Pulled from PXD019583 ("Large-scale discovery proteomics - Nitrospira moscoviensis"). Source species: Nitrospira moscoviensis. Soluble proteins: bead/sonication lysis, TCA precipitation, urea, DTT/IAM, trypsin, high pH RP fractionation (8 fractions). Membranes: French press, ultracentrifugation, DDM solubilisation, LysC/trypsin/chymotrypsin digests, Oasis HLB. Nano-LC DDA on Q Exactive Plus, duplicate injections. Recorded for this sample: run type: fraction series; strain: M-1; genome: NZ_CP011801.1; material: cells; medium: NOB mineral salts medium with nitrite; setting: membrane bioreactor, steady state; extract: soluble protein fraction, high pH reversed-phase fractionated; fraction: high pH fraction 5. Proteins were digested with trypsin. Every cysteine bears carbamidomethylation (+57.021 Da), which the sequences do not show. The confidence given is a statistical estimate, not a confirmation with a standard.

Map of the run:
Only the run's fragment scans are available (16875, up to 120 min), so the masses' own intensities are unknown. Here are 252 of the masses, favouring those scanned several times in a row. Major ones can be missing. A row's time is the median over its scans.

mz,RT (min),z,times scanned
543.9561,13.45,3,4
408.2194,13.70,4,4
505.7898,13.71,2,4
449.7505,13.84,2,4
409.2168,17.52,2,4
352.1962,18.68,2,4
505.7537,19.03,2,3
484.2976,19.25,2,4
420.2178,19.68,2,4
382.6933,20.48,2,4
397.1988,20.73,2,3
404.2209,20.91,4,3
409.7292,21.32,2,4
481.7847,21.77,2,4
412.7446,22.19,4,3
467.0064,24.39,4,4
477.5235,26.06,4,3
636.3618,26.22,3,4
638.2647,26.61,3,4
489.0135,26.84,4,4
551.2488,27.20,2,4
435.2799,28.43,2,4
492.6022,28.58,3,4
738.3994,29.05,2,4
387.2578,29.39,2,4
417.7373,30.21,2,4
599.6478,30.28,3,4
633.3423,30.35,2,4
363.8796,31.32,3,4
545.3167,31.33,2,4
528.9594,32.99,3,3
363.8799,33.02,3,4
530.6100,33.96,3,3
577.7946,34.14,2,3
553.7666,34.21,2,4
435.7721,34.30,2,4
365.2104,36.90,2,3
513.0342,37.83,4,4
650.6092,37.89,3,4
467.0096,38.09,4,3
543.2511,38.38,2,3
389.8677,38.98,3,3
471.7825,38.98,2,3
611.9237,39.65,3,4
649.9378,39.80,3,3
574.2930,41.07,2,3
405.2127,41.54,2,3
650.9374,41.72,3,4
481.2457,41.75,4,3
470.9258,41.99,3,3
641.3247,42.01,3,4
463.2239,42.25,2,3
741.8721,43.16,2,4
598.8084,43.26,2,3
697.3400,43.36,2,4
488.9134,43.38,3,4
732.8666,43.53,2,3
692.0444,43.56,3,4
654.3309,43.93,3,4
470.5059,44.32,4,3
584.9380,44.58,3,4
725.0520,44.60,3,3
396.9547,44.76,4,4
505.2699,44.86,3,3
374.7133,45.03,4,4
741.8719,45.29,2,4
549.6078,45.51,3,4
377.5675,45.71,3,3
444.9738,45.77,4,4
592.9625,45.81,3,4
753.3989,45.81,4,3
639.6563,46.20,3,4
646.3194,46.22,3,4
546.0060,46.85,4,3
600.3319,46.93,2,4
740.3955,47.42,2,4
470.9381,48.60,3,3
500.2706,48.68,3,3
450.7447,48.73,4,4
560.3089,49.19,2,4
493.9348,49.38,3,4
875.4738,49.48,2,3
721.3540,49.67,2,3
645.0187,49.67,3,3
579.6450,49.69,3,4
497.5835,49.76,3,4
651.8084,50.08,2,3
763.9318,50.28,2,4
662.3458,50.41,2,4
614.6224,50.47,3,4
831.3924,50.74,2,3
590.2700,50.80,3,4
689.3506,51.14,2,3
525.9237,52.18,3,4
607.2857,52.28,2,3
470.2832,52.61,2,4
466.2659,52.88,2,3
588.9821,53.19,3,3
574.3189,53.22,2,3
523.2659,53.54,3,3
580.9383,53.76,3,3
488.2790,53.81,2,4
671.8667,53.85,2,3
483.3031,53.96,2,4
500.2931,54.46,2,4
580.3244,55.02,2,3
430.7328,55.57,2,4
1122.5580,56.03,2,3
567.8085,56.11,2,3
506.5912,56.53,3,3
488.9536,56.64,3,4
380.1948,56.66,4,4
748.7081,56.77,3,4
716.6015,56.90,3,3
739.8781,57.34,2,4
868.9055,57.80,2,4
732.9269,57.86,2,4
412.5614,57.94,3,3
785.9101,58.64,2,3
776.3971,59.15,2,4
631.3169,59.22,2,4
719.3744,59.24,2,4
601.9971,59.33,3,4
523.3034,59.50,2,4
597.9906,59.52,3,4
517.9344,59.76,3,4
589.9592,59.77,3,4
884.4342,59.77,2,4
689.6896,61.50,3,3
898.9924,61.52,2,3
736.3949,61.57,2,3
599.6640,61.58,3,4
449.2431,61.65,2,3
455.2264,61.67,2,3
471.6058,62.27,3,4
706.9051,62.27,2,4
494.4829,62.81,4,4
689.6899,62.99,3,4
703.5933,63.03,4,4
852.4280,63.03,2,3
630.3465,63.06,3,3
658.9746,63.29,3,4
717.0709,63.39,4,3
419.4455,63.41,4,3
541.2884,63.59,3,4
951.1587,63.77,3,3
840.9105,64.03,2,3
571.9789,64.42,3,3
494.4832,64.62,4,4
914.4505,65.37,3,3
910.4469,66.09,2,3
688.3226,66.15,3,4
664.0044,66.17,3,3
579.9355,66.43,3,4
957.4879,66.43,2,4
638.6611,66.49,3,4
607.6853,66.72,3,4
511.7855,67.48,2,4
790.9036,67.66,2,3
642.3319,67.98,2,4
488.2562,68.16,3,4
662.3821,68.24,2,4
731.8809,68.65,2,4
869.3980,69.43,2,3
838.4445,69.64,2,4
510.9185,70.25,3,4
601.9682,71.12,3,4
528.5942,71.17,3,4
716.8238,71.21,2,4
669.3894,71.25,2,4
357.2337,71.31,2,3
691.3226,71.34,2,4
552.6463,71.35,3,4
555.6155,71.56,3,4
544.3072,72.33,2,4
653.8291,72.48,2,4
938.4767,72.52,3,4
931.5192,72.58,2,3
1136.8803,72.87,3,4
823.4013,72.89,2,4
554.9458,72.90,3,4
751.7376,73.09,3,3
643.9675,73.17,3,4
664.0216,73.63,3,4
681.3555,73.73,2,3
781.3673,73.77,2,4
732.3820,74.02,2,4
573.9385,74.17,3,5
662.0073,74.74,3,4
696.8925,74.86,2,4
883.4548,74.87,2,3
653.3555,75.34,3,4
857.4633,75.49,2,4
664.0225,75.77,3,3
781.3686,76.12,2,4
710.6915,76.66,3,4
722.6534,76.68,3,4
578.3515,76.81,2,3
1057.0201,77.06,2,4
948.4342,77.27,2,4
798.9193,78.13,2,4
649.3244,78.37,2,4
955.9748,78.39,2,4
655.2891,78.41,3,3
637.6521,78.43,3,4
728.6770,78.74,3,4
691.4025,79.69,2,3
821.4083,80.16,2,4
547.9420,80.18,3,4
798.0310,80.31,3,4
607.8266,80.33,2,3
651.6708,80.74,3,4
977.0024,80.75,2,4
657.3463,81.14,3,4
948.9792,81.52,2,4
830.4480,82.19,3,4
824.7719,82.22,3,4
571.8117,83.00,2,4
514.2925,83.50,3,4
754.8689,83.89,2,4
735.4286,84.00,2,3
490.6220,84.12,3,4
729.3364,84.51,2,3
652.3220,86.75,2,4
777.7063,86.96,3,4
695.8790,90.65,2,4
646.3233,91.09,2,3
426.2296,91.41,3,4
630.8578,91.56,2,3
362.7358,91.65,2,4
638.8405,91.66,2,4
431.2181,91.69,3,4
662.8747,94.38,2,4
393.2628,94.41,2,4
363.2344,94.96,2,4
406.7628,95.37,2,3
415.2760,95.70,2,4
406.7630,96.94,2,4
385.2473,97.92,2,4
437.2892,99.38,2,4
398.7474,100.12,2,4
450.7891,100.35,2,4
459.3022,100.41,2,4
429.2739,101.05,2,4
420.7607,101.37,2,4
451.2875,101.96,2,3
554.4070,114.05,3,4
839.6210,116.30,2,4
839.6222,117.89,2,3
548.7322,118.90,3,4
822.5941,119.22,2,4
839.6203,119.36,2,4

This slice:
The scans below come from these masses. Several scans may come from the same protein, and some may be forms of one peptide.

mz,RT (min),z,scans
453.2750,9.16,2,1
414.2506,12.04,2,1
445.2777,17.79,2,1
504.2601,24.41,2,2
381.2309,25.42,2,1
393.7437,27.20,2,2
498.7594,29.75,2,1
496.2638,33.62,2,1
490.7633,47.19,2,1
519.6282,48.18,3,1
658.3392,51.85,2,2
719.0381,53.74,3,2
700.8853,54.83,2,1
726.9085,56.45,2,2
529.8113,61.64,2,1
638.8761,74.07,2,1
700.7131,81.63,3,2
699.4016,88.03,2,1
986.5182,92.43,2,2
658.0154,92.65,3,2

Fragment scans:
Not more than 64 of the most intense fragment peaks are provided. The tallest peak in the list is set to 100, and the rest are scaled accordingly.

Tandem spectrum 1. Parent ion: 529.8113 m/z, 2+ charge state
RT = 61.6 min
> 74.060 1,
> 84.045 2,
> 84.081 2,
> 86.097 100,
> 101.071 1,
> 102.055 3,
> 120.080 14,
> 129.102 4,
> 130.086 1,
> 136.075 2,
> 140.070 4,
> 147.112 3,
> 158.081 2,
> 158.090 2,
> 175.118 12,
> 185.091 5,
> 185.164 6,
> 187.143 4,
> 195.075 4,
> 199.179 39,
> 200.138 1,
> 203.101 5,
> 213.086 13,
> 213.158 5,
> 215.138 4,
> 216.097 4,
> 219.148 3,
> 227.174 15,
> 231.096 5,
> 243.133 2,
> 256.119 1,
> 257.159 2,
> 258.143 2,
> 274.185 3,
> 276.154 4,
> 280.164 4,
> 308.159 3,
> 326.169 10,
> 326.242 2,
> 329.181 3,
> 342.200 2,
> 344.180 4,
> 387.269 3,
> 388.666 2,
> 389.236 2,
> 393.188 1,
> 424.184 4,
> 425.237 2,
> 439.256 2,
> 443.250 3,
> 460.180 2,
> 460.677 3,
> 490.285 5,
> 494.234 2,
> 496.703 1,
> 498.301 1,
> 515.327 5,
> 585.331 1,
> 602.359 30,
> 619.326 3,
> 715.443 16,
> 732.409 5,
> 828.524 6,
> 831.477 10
Peak annotations:
175.118  y1 +R
274.185  y2 +V
387.269  y3 +I
515.327  y4 +Q
602.359  y5 +S
715.443  y6 +L
828.524  y7 +L
231.096  b2 +ET
344.180  b3 +L
158.090  y1-NH3
257.159  y2-NH3
498.301  y4-NH3
585.331  y5-NH3
213.086  b2-H2O
326.169  b3-H2O
439.256  b4-H2O
102.055  a1
203.101  a2
185.164  internal IV-CO
187.143  internal TL-CO
213.158  internal IV
215.138  internal TL
216.097  internal SQ
329.181  internal LSQ
74.060  immonium T
84.045  immonium E-H2O
86.097  immonium L/I
101.071  immonium Q
Possible peptides:
#1 ETLLSQIVR | confident, 99%
Protein: P-type copper-exporting ATPase (actP, A0A0K2GE73)
Probable co-eluting peptide: LIVLETLEK [z=2] - y1 147.112, b2 227.174, y2 276.154, b3 326.242, y3 389.236, y4 490.285, y5 619.326, y6 732.409, y7 831.477

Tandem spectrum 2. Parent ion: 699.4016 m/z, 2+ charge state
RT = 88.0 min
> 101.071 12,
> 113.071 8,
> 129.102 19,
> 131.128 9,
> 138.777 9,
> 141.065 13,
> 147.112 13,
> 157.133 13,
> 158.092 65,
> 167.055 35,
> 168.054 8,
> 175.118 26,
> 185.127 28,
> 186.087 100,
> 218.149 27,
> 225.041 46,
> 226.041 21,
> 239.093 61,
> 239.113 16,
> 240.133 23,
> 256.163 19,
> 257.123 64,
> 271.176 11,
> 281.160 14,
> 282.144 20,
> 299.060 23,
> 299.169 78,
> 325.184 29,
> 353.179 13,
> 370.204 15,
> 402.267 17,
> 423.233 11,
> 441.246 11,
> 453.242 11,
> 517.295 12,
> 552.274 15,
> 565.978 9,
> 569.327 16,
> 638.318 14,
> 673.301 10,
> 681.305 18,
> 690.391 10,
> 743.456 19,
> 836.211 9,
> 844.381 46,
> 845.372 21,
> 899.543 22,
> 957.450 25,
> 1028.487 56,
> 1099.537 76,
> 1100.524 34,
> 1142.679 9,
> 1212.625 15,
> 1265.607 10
Peak annotations:
147.112  y1 +K
218.149  y2 +A
402.267  y4 +AI
517.295  y5 +D
743.456  y7 +LL
899.543  y9 +GV
186.087  b2 +QG
257.123  b3 +A
370.204  b4 +L
129.102  y1-H2O
239.113  b3-H2O
353.179  b4-NH3
638.318  b7-NH3
101.071  a1
158.092  a2
690.391  parent-H2O^2+
256.163  internal AIA
Possible peptides:
#1 QGALEGVLLDAIAK | confident, 99%
Protein: Probable DNA ligase (lig, A0A0K2GHU0)
Probable co-eluting peptide: NALAALYEETFR [z=2] - y1 175.118, b3 299.169, y3 423.233, b5 441.246, y4 552.274, y6 844.381, y9 1099.537, y10 1212.625

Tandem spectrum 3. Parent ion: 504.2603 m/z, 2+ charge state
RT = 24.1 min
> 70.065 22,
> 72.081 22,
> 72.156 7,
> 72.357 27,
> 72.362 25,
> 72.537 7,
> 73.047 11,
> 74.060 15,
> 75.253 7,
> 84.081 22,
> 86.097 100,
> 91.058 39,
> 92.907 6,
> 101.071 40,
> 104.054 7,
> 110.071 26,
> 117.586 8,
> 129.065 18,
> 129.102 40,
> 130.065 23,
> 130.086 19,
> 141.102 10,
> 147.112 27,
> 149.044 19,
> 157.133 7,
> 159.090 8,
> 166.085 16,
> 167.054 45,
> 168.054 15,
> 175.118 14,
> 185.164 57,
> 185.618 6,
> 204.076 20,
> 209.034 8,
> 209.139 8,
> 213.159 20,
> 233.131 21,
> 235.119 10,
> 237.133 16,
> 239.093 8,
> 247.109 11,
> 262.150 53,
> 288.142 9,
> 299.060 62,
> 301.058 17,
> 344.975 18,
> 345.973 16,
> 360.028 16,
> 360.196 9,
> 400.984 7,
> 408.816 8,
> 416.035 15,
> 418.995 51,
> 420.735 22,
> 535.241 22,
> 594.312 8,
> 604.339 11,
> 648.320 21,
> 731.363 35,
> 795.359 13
Peak annotations:
175.118  y1 +R
262.150  y2 +S
535.241  y5 +TGD
648.320  y6 +L
795.359  y7 +M[+15.9949]
213.159  b2 +IV
360.196  b3 +M[+15.9949]
731.363  y7-CH4SO
185.164  a2
72.081  immonium V
74.060  immonium T
86.097  immonium L/I
104.054  immonium M
Possible peptides:
#1 IVM[+15.9949]LTGDSR | confident, 99%
Protein: P-type copper-exporting ATPase (actP, A0A0K2GE73)

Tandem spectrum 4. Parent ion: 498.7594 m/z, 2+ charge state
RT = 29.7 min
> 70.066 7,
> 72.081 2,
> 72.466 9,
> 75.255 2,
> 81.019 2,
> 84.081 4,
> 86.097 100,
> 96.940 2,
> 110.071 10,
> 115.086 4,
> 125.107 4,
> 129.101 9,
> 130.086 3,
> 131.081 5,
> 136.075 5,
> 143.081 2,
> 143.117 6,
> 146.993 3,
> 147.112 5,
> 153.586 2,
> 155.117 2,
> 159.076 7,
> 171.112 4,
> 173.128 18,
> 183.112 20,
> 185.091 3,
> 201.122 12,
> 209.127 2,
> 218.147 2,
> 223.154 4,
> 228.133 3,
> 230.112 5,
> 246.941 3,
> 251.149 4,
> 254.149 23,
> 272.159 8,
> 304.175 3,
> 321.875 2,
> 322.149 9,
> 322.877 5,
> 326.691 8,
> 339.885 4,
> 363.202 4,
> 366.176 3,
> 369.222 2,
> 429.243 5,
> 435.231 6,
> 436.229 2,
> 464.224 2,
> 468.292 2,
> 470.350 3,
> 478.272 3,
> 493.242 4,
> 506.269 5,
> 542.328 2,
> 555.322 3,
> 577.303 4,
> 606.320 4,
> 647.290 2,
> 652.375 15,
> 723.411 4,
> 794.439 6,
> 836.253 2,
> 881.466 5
Peak annotations:
147.112  y1 +K
493.242  y5
606.320  y6 +L
171.112  b2 +LG
228.133  b3 +G
129.101  y1-H2O
130.086  y1-NH3
429.243  y5-CH4SO
542.328  y6-CH4SO
143.117  a2
84.081  immonium K-NH3
86.097  immonium L/I
136.075  immonium Y
Possible peptides:
#1 LGGYLAAM[+15.9949]GK | confident, 99%
Protein: 2-C-methyl-D-erythritol 2,4-cyclodiphosphate synthase (ispF, A0A0K2GFY9)

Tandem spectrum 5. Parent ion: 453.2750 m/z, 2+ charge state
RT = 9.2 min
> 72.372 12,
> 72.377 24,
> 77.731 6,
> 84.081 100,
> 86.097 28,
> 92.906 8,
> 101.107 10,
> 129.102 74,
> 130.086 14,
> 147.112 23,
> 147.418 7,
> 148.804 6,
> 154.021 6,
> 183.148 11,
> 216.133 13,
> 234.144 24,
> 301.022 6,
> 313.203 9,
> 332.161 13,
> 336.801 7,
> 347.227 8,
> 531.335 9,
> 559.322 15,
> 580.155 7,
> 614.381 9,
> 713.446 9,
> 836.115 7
Peak annotations:
147.112  y1 +K
234.144  y2 +S
347.227  y3 +I
559.322  b5
129.102  y1-H2O
130.086  y1-NH3
216.133  y2-H2O
101.107  a1
531.335  a5
84.081  immonium K-NH3
86.097  immonium L/I
Possible peptides:
#1 KVM[+15.9949]AIISK | probable, 90%
Protein: Fumarate hydratase class II (fumC, A0A0K2GC26)

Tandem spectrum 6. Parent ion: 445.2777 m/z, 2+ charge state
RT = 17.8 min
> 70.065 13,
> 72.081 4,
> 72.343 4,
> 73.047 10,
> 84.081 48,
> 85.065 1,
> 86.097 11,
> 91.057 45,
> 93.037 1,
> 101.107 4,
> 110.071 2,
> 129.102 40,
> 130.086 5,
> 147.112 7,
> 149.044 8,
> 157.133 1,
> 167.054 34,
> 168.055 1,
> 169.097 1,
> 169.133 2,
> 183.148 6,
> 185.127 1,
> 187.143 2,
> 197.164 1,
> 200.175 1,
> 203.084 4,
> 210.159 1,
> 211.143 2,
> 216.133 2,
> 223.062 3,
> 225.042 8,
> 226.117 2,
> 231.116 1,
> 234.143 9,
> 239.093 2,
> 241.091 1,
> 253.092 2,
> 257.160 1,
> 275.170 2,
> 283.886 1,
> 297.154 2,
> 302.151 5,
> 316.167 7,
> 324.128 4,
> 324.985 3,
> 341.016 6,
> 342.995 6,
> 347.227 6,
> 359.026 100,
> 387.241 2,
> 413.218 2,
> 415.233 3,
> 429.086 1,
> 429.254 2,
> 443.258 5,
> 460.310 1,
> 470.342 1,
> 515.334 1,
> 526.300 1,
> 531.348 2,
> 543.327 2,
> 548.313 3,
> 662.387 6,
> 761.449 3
Compared with scan 5, this peptide measures about 15.99 Da lighter. Recurring here: that scan's y1, y2 and y3. Shifted by that mass: that scan's b5 to 543.327.
Peak annotations:
147.112  y1 +K
234.143  y2 +S
347.227  y3 +I
460.310  y4 +I
531.348  y5 +A
662.387  y6 +M
761.449  y7 +V
543.327  b5
129.102  y1-H2O
130.086  y1-NH3
216.133  y2-H2O
210.159  b2-H2O
211.143  b2-NH3
413.218  b4-NH3
526.300  b5-NH3
101.107  a1
200.175  a2
515.334  a5
72.081  immonium V
84.081  immonium K-NH3
86.097  immonium L/I
Possible peptides:
#1 KVMAIISK | probable, 90%
Protein: Fumarate hydratase class II (fumC, A0A0K2GC26)

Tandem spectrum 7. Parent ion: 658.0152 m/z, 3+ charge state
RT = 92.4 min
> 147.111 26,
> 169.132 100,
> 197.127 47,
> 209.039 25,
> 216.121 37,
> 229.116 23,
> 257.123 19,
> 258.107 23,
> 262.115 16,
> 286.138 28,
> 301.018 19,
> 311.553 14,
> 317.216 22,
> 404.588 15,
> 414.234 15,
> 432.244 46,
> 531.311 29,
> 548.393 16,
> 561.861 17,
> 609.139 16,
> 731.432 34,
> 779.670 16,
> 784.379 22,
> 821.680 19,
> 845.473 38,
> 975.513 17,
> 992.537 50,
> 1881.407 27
Peak annotations:
147.111  y1 +K
317.216  y3 +AV
432.244  y4 +D
531.311  y5 +V
731.432  y7 +TV
845.473  y8 +N
992.537  y9 +F
257.123  b3 +AGQ
784.379  b8
414.234  y4-H2O
975.513  y9-NH3
169.132  internal PV-CO
197.127  internal PV
229.116  internal EV
258.107  internal QE
262.115  internal FN
286.138  internal VEG
Possible peptides:
#1 AGQEVEGIPVFNTVVDAVK | confident, 99%
Protein: Succinate--CoA ligase [ADP-forming] subunit alpha (sucD, A0A0K2G850)

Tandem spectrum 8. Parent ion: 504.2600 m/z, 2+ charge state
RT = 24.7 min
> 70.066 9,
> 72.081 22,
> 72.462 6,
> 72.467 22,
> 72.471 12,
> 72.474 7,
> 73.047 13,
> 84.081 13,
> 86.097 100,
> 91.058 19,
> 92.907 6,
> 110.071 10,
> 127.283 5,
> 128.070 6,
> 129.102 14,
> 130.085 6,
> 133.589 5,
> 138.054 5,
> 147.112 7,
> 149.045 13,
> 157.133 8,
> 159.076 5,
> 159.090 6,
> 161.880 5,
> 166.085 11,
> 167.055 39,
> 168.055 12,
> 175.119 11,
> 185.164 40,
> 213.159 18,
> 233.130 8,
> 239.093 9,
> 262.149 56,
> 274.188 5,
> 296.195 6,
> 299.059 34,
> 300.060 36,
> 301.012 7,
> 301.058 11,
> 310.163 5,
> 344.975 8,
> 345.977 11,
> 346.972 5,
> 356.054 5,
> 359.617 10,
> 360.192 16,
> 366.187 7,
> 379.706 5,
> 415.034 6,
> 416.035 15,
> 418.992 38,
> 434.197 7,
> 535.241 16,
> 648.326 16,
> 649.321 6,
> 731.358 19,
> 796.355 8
The same precursor as scan 3. Recurring here: that scan's b2, b3, y1, y2, y5 and y6.
Peak annotations:
175.119  y1 +R
262.149  y2 +S
434.197  y4 +GD
535.241  y5 +T
648.326  y6 +L
213.159  b2 +IV
360.192  b3 +M[+15.9949]
731.358  y7-CH4SO
296.195  b3-CH4SO
185.164  a2
72.081  immonium V
86.097  immonium L/I
Possible peptides:
#1 IVM[+15.9949]LTGDSR | confident, 99%
Protein: P-type copper-exporting ATPase (actP, A0A0K2GE73)

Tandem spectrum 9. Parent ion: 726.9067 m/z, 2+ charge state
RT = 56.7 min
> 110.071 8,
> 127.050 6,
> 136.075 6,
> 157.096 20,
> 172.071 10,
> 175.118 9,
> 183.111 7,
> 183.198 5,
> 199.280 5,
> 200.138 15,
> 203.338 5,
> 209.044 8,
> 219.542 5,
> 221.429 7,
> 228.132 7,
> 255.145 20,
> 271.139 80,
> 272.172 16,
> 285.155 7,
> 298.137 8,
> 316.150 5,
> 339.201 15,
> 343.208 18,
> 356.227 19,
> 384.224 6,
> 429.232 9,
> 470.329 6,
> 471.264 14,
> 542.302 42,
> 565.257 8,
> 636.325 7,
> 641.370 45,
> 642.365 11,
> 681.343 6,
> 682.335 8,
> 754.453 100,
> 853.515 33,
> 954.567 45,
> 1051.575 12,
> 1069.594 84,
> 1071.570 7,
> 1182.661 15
Peak annotations:
175.118  y1 +R
272.172  y2 +P
343.208  y3 +A
471.264  y4 +Q
542.302  y5 +A
641.370  y6 +V
754.453  y7 +I
853.515  y8 +V
954.567  y9 +T
1069.594  y10 +D
157.096  b2 +VG
271.139  b3 +N
384.224  b4 +I
255.145  y2-NH3
1051.575  y10-H2O
682.335  b7-NH3
356.227  a4
172.071  internal GN
200.138  internal NI-CO
228.132  internal NI
285.155  internal GNI
298.137  internal DTV-H2O
316.150  internal DTV
429.232  internal IDTV
Possible peptides:
#1 VGNIDTVIVAQAPR | confident, 99%
Protein: 2-C-methyl-D-erythritol 2,4-cyclodiphosphate synthase (ispF, A0A0K2GFY9)

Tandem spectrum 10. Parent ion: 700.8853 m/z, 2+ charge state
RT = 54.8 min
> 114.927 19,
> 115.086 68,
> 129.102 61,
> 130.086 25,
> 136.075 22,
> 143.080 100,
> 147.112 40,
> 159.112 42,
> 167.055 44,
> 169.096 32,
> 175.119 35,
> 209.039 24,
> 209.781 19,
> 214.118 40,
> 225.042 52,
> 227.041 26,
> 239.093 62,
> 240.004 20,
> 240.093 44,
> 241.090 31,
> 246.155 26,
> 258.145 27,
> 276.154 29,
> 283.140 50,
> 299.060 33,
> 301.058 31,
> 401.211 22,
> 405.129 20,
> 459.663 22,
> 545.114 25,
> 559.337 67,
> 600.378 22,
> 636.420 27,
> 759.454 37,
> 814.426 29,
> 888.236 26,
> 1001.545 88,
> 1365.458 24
Peak annotations:
147.112  y1 +K
276.154  y2 +E
559.337  y5 +GLL
759.454  y7 +SL
1001.545  y9 +NQ
143.080  b2 +AA
214.118  b3 +A
129.102  y1-H2O
130.086  y1-NH3
258.145  y2-H2O
283.140  b4-H2O
115.086  a2
Possible peptides:
#1 AAASVNQSLGLLEK | confident, 99%
Protein: Fumarate hydratase class II (fumC, A0A0K2GC26)

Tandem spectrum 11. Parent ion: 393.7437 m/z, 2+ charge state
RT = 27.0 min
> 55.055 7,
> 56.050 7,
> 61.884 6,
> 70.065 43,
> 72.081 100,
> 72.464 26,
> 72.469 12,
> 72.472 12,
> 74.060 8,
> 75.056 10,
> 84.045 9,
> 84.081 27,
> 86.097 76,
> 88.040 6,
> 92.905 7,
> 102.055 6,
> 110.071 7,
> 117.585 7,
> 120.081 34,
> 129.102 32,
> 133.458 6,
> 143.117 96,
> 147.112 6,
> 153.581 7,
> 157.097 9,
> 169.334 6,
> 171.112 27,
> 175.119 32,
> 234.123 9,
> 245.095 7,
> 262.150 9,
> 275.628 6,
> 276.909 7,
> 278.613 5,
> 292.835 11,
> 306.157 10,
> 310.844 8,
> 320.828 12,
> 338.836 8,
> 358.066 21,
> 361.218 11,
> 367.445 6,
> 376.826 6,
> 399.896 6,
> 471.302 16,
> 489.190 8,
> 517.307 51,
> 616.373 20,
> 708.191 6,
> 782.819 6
Peak annotations:
175.119  y1 +R
262.150  y2 +S
361.218  y3 +V
517.307  y5 +GV
616.373  y6 +V
171.112  b2 +GI
143.117  a2
129.102  internal VG-CO
157.097  internal VG
72.081  immonium V
86.097  immonium L/I
Possible peptides:
#1 GIVGVVSR | confident, 99%
Protein: Succinate--CoA ligase [ADP-forming] subunit alpha (sucD, A0A0K2G850)

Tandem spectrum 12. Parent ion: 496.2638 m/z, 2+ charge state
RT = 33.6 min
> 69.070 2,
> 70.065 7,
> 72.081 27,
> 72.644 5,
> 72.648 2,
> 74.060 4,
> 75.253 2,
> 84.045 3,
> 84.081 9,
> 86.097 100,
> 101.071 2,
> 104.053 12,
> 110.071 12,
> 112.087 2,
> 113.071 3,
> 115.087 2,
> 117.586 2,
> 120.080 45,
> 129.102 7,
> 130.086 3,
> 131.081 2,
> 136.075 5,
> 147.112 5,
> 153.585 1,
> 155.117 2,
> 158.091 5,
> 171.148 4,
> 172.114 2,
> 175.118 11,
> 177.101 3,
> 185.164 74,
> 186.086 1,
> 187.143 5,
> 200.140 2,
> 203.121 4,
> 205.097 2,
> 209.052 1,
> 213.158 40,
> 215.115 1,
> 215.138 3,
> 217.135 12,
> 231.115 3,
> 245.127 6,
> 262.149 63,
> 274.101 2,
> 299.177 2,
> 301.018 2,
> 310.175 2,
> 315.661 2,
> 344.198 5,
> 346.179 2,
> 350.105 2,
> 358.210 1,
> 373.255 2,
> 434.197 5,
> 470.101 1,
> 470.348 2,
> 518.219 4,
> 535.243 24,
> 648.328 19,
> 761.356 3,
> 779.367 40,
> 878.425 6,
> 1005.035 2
Relative to scan 8, this peptide measures about 15.99 Da lighter. Recurring here: that scan's b2, y1, y2, y4, y5 and y6. Moved by the same mass: that scan's b3 to 344.198.
Peak annotations:
175.118  y1 +R
262.149  y2 +S
434.197  y4 +GD
535.243  y5 +T
648.328  y6 +L
779.367  y7 +M
213.158  b2 +IV
344.198  b3 +M
158.091  y1-NH3
518.219  y5-NH3
315.661  y6-H2O^2+
761.356  y7-H2O
185.164  a2
187.143  internal LT-CO
203.121  internal VM-CO
215.138  internal LT
231.115  internal VM
274.101  internal TGD
346.179  internal MLT
72.081  immonium V
74.060  immonium T
86.097  immonium L/I
104.053  immonium M
112.087  immonium R-NH3
Possible peptides:
#1 IVMLTGDSR | confident, 99%
Protein: P-type copper-exporting ATPase (actP, A0A0K2GE73)

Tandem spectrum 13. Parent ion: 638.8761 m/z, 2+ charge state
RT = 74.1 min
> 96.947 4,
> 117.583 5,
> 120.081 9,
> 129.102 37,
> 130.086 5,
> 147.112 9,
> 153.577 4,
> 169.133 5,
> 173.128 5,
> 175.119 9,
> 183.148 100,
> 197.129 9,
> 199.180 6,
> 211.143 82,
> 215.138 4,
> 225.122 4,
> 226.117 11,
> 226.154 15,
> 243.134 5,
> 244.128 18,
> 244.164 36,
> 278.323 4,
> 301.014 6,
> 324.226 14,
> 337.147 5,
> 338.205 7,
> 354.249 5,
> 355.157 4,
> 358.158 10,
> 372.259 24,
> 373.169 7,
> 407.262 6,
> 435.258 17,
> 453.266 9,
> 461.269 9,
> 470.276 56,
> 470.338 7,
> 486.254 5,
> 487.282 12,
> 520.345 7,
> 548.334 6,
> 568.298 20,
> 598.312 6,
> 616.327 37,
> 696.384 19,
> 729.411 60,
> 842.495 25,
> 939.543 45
Peak annotations:
147.112  y1 +K
244.164  y2 +P
372.259  y3 +K
487.282  y4 +D
616.327  y5 +E
729.411  y6 +I
842.495  y7 +L
939.543  y8 +P
470.276  y8^2+
225.122  b2 +[-17.0265]-QL
338.205  b3 +L
435.258  b4 +P
129.102  y1-H2O
130.086  y1-NH3
226.154  y2-H2O
354.249  y3-H2O
598.312  y5-H2O
461.269  y8-H2O^2+
197.129  a2
407.262  a4
183.148  internal LP-CO
211.143  internal LP
215.138  internal IE-CO
243.134  internal IE
244.128  internal DK
324.226  internal LLP
355.157  internal EDK-H2O
358.158  internal IED
373.169  internal EDK
453.266  internal PLIE
486.254  internal IEDK
568.298  internal PLIED
Possible peptides:
#1 [-17.0265]-QLLPLIEDKPK | confident, 99%
Protein: Phosphoenolpyruvate mutase (pepM, A0A0K2G853)

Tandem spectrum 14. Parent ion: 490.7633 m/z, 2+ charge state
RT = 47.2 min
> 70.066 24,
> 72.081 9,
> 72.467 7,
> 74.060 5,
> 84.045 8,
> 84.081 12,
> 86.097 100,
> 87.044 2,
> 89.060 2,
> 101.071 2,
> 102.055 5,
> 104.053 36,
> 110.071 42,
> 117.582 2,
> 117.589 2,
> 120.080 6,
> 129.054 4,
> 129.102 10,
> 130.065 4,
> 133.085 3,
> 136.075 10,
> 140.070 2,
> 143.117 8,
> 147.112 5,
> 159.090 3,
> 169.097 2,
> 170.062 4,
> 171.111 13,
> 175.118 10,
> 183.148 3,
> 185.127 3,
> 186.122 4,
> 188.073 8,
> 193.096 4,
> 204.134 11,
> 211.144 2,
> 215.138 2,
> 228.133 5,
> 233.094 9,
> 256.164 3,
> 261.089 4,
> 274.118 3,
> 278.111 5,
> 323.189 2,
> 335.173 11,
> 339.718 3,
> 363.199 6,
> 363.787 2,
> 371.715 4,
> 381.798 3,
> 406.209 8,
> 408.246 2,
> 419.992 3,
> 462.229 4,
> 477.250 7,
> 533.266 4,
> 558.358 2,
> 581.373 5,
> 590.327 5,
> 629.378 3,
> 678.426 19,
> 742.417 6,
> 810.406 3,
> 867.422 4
Relative to scan 4, this peptide measures about 15.99 Da lighter. Shared peaks include scan 4's b2, b3 and y1. Shifted by that mass: that scan's y5 to 477.250, y6 to 590.327.
Peak annotations:
147.112  y1 +K
204.134  y2 +G
335.173  y3 +M
406.209  y4 +A
477.250  y5 +A
590.327  y6 +L
810.406  y8 +GY
171.111  b2 +LG
228.133  b3 +G
129.102  y1-H2O
186.122  y2-H2O
143.117  a2
185.127  internal LA
256.164  internal LAA
274.118  internal AAM
278.111  internal GGY
84.081  immonium K-NH3
86.097  immonium L/I
104.053  immonium M
136.075  immonium Y
Possible peptides:
#1 LGGYLAAMGK | confident, 99%
Protein: 2-C-methyl-D-erythritol 2,4-cyclodiphosphate synthase (ispF, A0A0K2GFY9)

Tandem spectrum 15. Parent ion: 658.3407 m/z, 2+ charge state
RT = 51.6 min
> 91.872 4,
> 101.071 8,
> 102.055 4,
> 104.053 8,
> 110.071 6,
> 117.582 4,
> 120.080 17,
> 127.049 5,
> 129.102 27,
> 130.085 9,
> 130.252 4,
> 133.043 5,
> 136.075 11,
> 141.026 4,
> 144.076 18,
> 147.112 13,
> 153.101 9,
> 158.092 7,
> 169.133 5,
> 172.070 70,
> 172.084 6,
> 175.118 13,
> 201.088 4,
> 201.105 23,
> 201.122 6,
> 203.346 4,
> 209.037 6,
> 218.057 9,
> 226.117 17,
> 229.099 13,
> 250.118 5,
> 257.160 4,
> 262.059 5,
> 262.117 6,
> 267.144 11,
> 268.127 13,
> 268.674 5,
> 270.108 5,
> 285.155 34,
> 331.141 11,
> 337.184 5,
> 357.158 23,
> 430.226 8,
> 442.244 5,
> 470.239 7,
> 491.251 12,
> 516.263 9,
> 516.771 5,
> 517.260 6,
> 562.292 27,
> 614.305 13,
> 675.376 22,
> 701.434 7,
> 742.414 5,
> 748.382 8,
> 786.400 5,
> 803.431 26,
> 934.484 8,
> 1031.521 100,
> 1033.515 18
Peak annotations:
175.118  y1 +R
491.251  y5
562.292  y6 +A
675.376  y7 +I
803.431  y8 +Q
934.484  y9 +M
1031.521  y10 +P
516.263  y10^2+
172.070  b2 +NG
285.155  b3 +L
158.092  y1-NH3
786.400  y8-NH3
267.144  b3-H2O
268.127  b3-NH3
144.076  a2
257.160  a3
201.105  internal PM-CO
229.099  internal PM
357.158  internal PMQ
470.239  internal LPMQ
101.071  immonium Q
104.053  immonium M
Possible peptides:
#1 NGLPMQIASAASR | confident, 99%
Protein: UDP-glucose 6-dehydrogenase (udg, A0A0K2GIT0)

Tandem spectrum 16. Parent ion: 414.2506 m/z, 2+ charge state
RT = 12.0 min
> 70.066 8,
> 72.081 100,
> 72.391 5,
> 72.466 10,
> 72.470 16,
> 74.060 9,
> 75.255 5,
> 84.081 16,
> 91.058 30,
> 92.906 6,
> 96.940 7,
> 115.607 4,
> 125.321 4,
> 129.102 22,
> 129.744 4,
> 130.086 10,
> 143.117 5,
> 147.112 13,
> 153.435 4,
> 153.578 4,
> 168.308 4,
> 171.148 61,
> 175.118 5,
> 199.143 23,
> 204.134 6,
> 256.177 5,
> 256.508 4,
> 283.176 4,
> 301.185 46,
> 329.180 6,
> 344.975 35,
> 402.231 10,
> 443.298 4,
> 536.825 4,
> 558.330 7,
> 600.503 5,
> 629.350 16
Peak annotations:
147.112  y1 +K
204.134  y2 +G
301.185  y3 +P
402.231  y4 +T
199.143  b2 +VV
129.102  y1-H2O
130.086  y1-NH3
283.176  y3-H2O
171.148  a2
329.180  internal AGVT
70.066  immonium P
72.081  immonium V
74.060  immonium T
84.081  immonium K-NH3
Possible peptides:
#1 VVAGVTPGK | confident, 99%
Protein: Succinate--CoA ligase [ADP-forming] subunit alpha (sucD, A0A0K2G850)

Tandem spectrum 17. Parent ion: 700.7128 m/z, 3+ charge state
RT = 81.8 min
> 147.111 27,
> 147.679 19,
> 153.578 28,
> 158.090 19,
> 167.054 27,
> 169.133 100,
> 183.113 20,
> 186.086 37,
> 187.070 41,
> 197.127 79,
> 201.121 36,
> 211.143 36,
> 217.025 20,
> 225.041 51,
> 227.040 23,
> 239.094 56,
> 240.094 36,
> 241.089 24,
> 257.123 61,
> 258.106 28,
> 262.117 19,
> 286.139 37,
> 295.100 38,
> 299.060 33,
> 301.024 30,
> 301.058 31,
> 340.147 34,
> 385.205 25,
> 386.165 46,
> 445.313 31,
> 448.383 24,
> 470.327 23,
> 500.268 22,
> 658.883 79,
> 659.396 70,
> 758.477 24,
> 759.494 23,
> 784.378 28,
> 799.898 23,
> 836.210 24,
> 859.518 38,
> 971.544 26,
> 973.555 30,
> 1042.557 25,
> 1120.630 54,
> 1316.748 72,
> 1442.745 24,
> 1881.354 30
Against scan 7, the neutral mass is about 128.09 Da heavier. Shared peaks include that scan's b3, b8 and y1. Shifted by that mass: that scan's y3 to 445.313 (y4 here), y5 to 659.396 (y6 here), y7 to 859.518 (y8 here), y8 to 973.555 (y9 here), y9 to 1120.630 (y10 here).
Peak annotations:
147.111  y1 +K
445.313  y4 +AVK
659.396  y6 +VD
758.477  y7 +V
859.518  y8 +T
973.555  y9 +N
1120.630  y10 +F
1316.748  y12 +PV
658.883  y12^2+
257.123  b3 +AGQ
386.165  b4 +E
784.378  b8
240.094  b3-NH3
286.139  internal VEG
385.205  internal VVDA
Possible peptides:
#1 AGQEVEGIPVFNTVVDAVKK | confident, 99%
Protein: Succinate--CoA ligase [ADP-forming] subunit alpha (sucD, A0A0K2G850)

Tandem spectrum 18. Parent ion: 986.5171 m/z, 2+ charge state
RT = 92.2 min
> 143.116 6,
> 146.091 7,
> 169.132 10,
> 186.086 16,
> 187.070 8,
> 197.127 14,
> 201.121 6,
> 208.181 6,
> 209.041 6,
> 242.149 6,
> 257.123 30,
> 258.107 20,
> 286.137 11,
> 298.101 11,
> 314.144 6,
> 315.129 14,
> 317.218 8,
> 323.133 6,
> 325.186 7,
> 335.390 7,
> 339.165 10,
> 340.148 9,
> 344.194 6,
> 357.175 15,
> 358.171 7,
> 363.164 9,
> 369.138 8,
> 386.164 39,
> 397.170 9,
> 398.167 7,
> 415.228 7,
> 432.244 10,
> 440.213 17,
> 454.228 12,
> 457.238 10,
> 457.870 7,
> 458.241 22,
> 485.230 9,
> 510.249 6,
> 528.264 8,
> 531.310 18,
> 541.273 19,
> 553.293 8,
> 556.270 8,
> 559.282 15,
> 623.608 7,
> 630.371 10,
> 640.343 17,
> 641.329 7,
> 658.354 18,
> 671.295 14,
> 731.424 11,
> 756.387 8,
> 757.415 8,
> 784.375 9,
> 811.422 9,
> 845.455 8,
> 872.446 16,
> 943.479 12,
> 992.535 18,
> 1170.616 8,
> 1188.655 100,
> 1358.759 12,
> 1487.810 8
The same neutral mass as scan 7, at another charge and at about the same time. Shared peaks include scan 7's b3, b8, y3, y4, y5, y7 and y9.
Peak annotations:
317.218  y3 +AVK
432.244  y4 +D
531.310  y5 +V
630.371  y6 +V
731.424  y7 +T
992.535  y9 +FN
1188.655  y11 +PV
1358.759  y13 +GI
1487.810  y14 +E
257.123  b3 +AGQ
386.164  b4 +E
485.230  b5 +V
671.295  b7 +EG
784.375  b8 +I
369.138  b4-NH3
358.171  a4
457.238  a5
756.387  a8
286.137  internal VEG
315.129  internal GQE
339.165  internal QEV-H2O
344.194  internal PVF
357.175  internal QEV
363.164  internal FNT
559.282  internal PVFNT
658.354  internal PVFNTV
Possible peptides:
#1 AGQEVEGIPVFNTVVDAVK | confident, 99%
Protein: Succinate--CoA ligase [ADP-forming] subunit alpha (sucD, A0A0K2G850)

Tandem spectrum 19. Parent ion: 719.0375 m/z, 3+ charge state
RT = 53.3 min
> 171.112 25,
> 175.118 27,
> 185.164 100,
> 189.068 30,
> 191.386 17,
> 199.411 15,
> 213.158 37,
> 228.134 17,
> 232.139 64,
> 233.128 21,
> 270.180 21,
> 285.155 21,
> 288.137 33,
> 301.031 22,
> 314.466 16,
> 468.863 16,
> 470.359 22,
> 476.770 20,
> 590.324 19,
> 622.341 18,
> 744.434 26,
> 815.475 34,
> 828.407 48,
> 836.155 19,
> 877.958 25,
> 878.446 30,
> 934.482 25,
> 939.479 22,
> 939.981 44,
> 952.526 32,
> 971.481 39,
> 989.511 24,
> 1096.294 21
Peak annotations:
175.118  y1 +R
232.139  y2 +G
828.407  y15^2+
934.482  y17^2+ +LV
189.068  b2 +GM
288.137  b3 +V
Possible peptides:
#1 GMVLVAFEEGKRPEPAPDGR | probable, 90%
Protein: protein-glutamate O-methyltransferase (NITMOv2_3903, A0A0K2GH53)

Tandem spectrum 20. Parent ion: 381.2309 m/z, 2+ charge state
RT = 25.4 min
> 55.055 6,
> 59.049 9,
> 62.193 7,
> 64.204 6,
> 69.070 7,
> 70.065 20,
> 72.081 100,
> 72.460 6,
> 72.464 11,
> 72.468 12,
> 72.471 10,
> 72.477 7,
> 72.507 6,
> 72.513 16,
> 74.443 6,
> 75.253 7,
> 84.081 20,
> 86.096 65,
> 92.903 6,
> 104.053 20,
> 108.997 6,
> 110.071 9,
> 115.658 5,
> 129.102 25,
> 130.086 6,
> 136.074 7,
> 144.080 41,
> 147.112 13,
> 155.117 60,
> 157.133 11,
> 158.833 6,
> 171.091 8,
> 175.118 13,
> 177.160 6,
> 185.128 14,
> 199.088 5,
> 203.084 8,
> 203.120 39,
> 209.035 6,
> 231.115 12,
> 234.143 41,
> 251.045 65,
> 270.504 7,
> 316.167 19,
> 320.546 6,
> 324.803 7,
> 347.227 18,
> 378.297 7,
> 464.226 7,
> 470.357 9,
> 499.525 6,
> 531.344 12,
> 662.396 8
Compared with scan 6, the neutral mass is about 128.09 Da lighter. Recurring here: that scan's y1, y2, y3 and y5.
Peak annotations:
147.112  y1 +K
234.143  y2 +S
347.227  y3 +I
531.344  y5 +AI
231.115  b2 +VM
129.102  y1-H2O
130.086  y1-NH3
203.120  a2
316.167  internal MAI
72.081  immonium V
84.081  immonium K-NH3
86.096  immonium L/I
104.053  immonium M
Possible peptides:
#1 VMAIISK | confident, 99%
Protein: Fumarate hydratase class II (fumC, A0A0K2GC26)

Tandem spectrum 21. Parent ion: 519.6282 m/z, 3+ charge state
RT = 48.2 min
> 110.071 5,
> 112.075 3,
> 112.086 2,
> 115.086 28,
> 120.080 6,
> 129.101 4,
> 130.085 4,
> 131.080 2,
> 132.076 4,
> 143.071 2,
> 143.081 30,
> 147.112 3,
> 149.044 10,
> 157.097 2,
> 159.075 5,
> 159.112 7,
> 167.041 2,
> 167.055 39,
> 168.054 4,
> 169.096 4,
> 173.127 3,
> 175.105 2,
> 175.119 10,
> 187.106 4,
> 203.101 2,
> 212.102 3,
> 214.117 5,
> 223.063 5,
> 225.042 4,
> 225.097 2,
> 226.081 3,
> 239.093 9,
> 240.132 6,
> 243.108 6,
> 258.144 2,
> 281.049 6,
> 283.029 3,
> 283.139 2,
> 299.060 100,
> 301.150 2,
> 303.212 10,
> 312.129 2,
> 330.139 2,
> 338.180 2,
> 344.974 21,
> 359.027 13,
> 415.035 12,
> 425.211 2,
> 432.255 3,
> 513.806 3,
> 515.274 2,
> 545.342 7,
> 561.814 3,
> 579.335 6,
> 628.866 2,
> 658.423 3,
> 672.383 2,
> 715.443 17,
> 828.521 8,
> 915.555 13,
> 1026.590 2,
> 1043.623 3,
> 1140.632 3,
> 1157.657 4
Against scan 10, the neutral mass is about 156.11 Da heavier. The peaks in common include that scan's b2 and b3. Moved by the same mass: that scan's y1 to 303.212 (y2 here), y2 to 432.255 (y3 here), y5 to 715.443 (y6 here), y7 to 915.555 (y8 here), y9 to 1157.657 (y10 here).
Peak annotations:
175.119  y1 +R
303.212  y2 +K
432.255  y3 +E
545.342  y4 +L
658.423  y5 +L
715.443  y6 +G
828.521  y7 +L
915.555  y8 +S
1043.623  y9 +Q
1157.657  y10 +N
579.335  y10^2+
628.866  y11^2+ +V
672.383  y12^2+ +S
143.081  b2 +AA
214.117  b3 +A
301.150  b4 +S
1026.590  y9-NH3
513.806  y9-NH3^2+
1140.632  y10-NH3
283.139  b4-H2O
115.086  a2
240.132  internal ASV-H2O
258.144  internal ASV
312.129  internal NQS-H2O
330.139  internal NQS
112.086  immonium R-NH3
Possible peptides:
#1 AAASVNQSLGLLEKR | confident, 99%
Protein: Fumarate hydratase class II (fumC, A0A0K2GC26)

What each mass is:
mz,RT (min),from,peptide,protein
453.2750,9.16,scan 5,KVM[+15.9949]AIISK,fumC
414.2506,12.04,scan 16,VVAGVTPGK,sucD
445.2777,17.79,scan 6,KVMAIISK,fumC
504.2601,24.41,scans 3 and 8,IVM[+15.9949]LTGDSR,actP
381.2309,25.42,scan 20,VMAIISK,fumC
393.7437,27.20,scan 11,GIVGVVSR,sucD
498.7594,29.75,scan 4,LGGYLAAM[+15.9949]GK,ispF
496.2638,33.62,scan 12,IVMLTGDSR,actP
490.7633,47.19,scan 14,LGGYLAAMGK,ispF
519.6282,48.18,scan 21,AAASVNQSLGLLEKR,fumC
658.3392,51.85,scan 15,NGLPMQIASAASR,udg
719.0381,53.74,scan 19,GMVLVAFEEGKRPEPAPDGR,protein-glutamate O-methyltransferase (A0A0K2GH53)
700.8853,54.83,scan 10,AAASVNQSLGLLEK,fumC
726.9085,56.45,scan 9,VGNIDTVIVAQAPR,ispF
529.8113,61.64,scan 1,ETLLSQIVR,actP
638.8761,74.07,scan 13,[-17.0265]-QLLPLIEDKPK,pepM
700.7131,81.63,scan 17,AGQEVEGIPVFNTVVDAVKK,sucD
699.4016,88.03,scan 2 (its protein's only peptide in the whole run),QGALEGVLLDAIAK,lig (rests on one peptide)
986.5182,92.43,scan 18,AGQEVEGIPVFNTVVDAVK,sucD
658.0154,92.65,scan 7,AGQEVEGIPVFNTVVDAVK,sucD

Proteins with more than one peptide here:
- Scans 1, 3, 8 and 12: 2 peptides of P-type copper-exporting ATPase (actP, A0A0K2GE73). These scans cover residues 472-480 and 734-742 of its 897 residues.
- Scans 4, 9 and 14: 2 peptides of 2-C-methyl-D-erythritol 2,4-cyclodiphosphate synthase (ispF, A0A0K2GFY9). These scans cover residues 91-114 of its 157 residues.
- Scans 5, 6, 10, 20 and 21: 4 peptides of Fumarate hydratase class II (fumC, A0A0K2GC26). These scans cover residues 69-83 and 259-266 of its 485 residues.
- Scans 7, 11, 16, 17 and 18: 4 peptides of Succinate--CoA ligase [ADP-forming] subunit alpha (sucD, A0A0K2G850). These scans cover residues 35-63 and 146-153 of its 290 residues.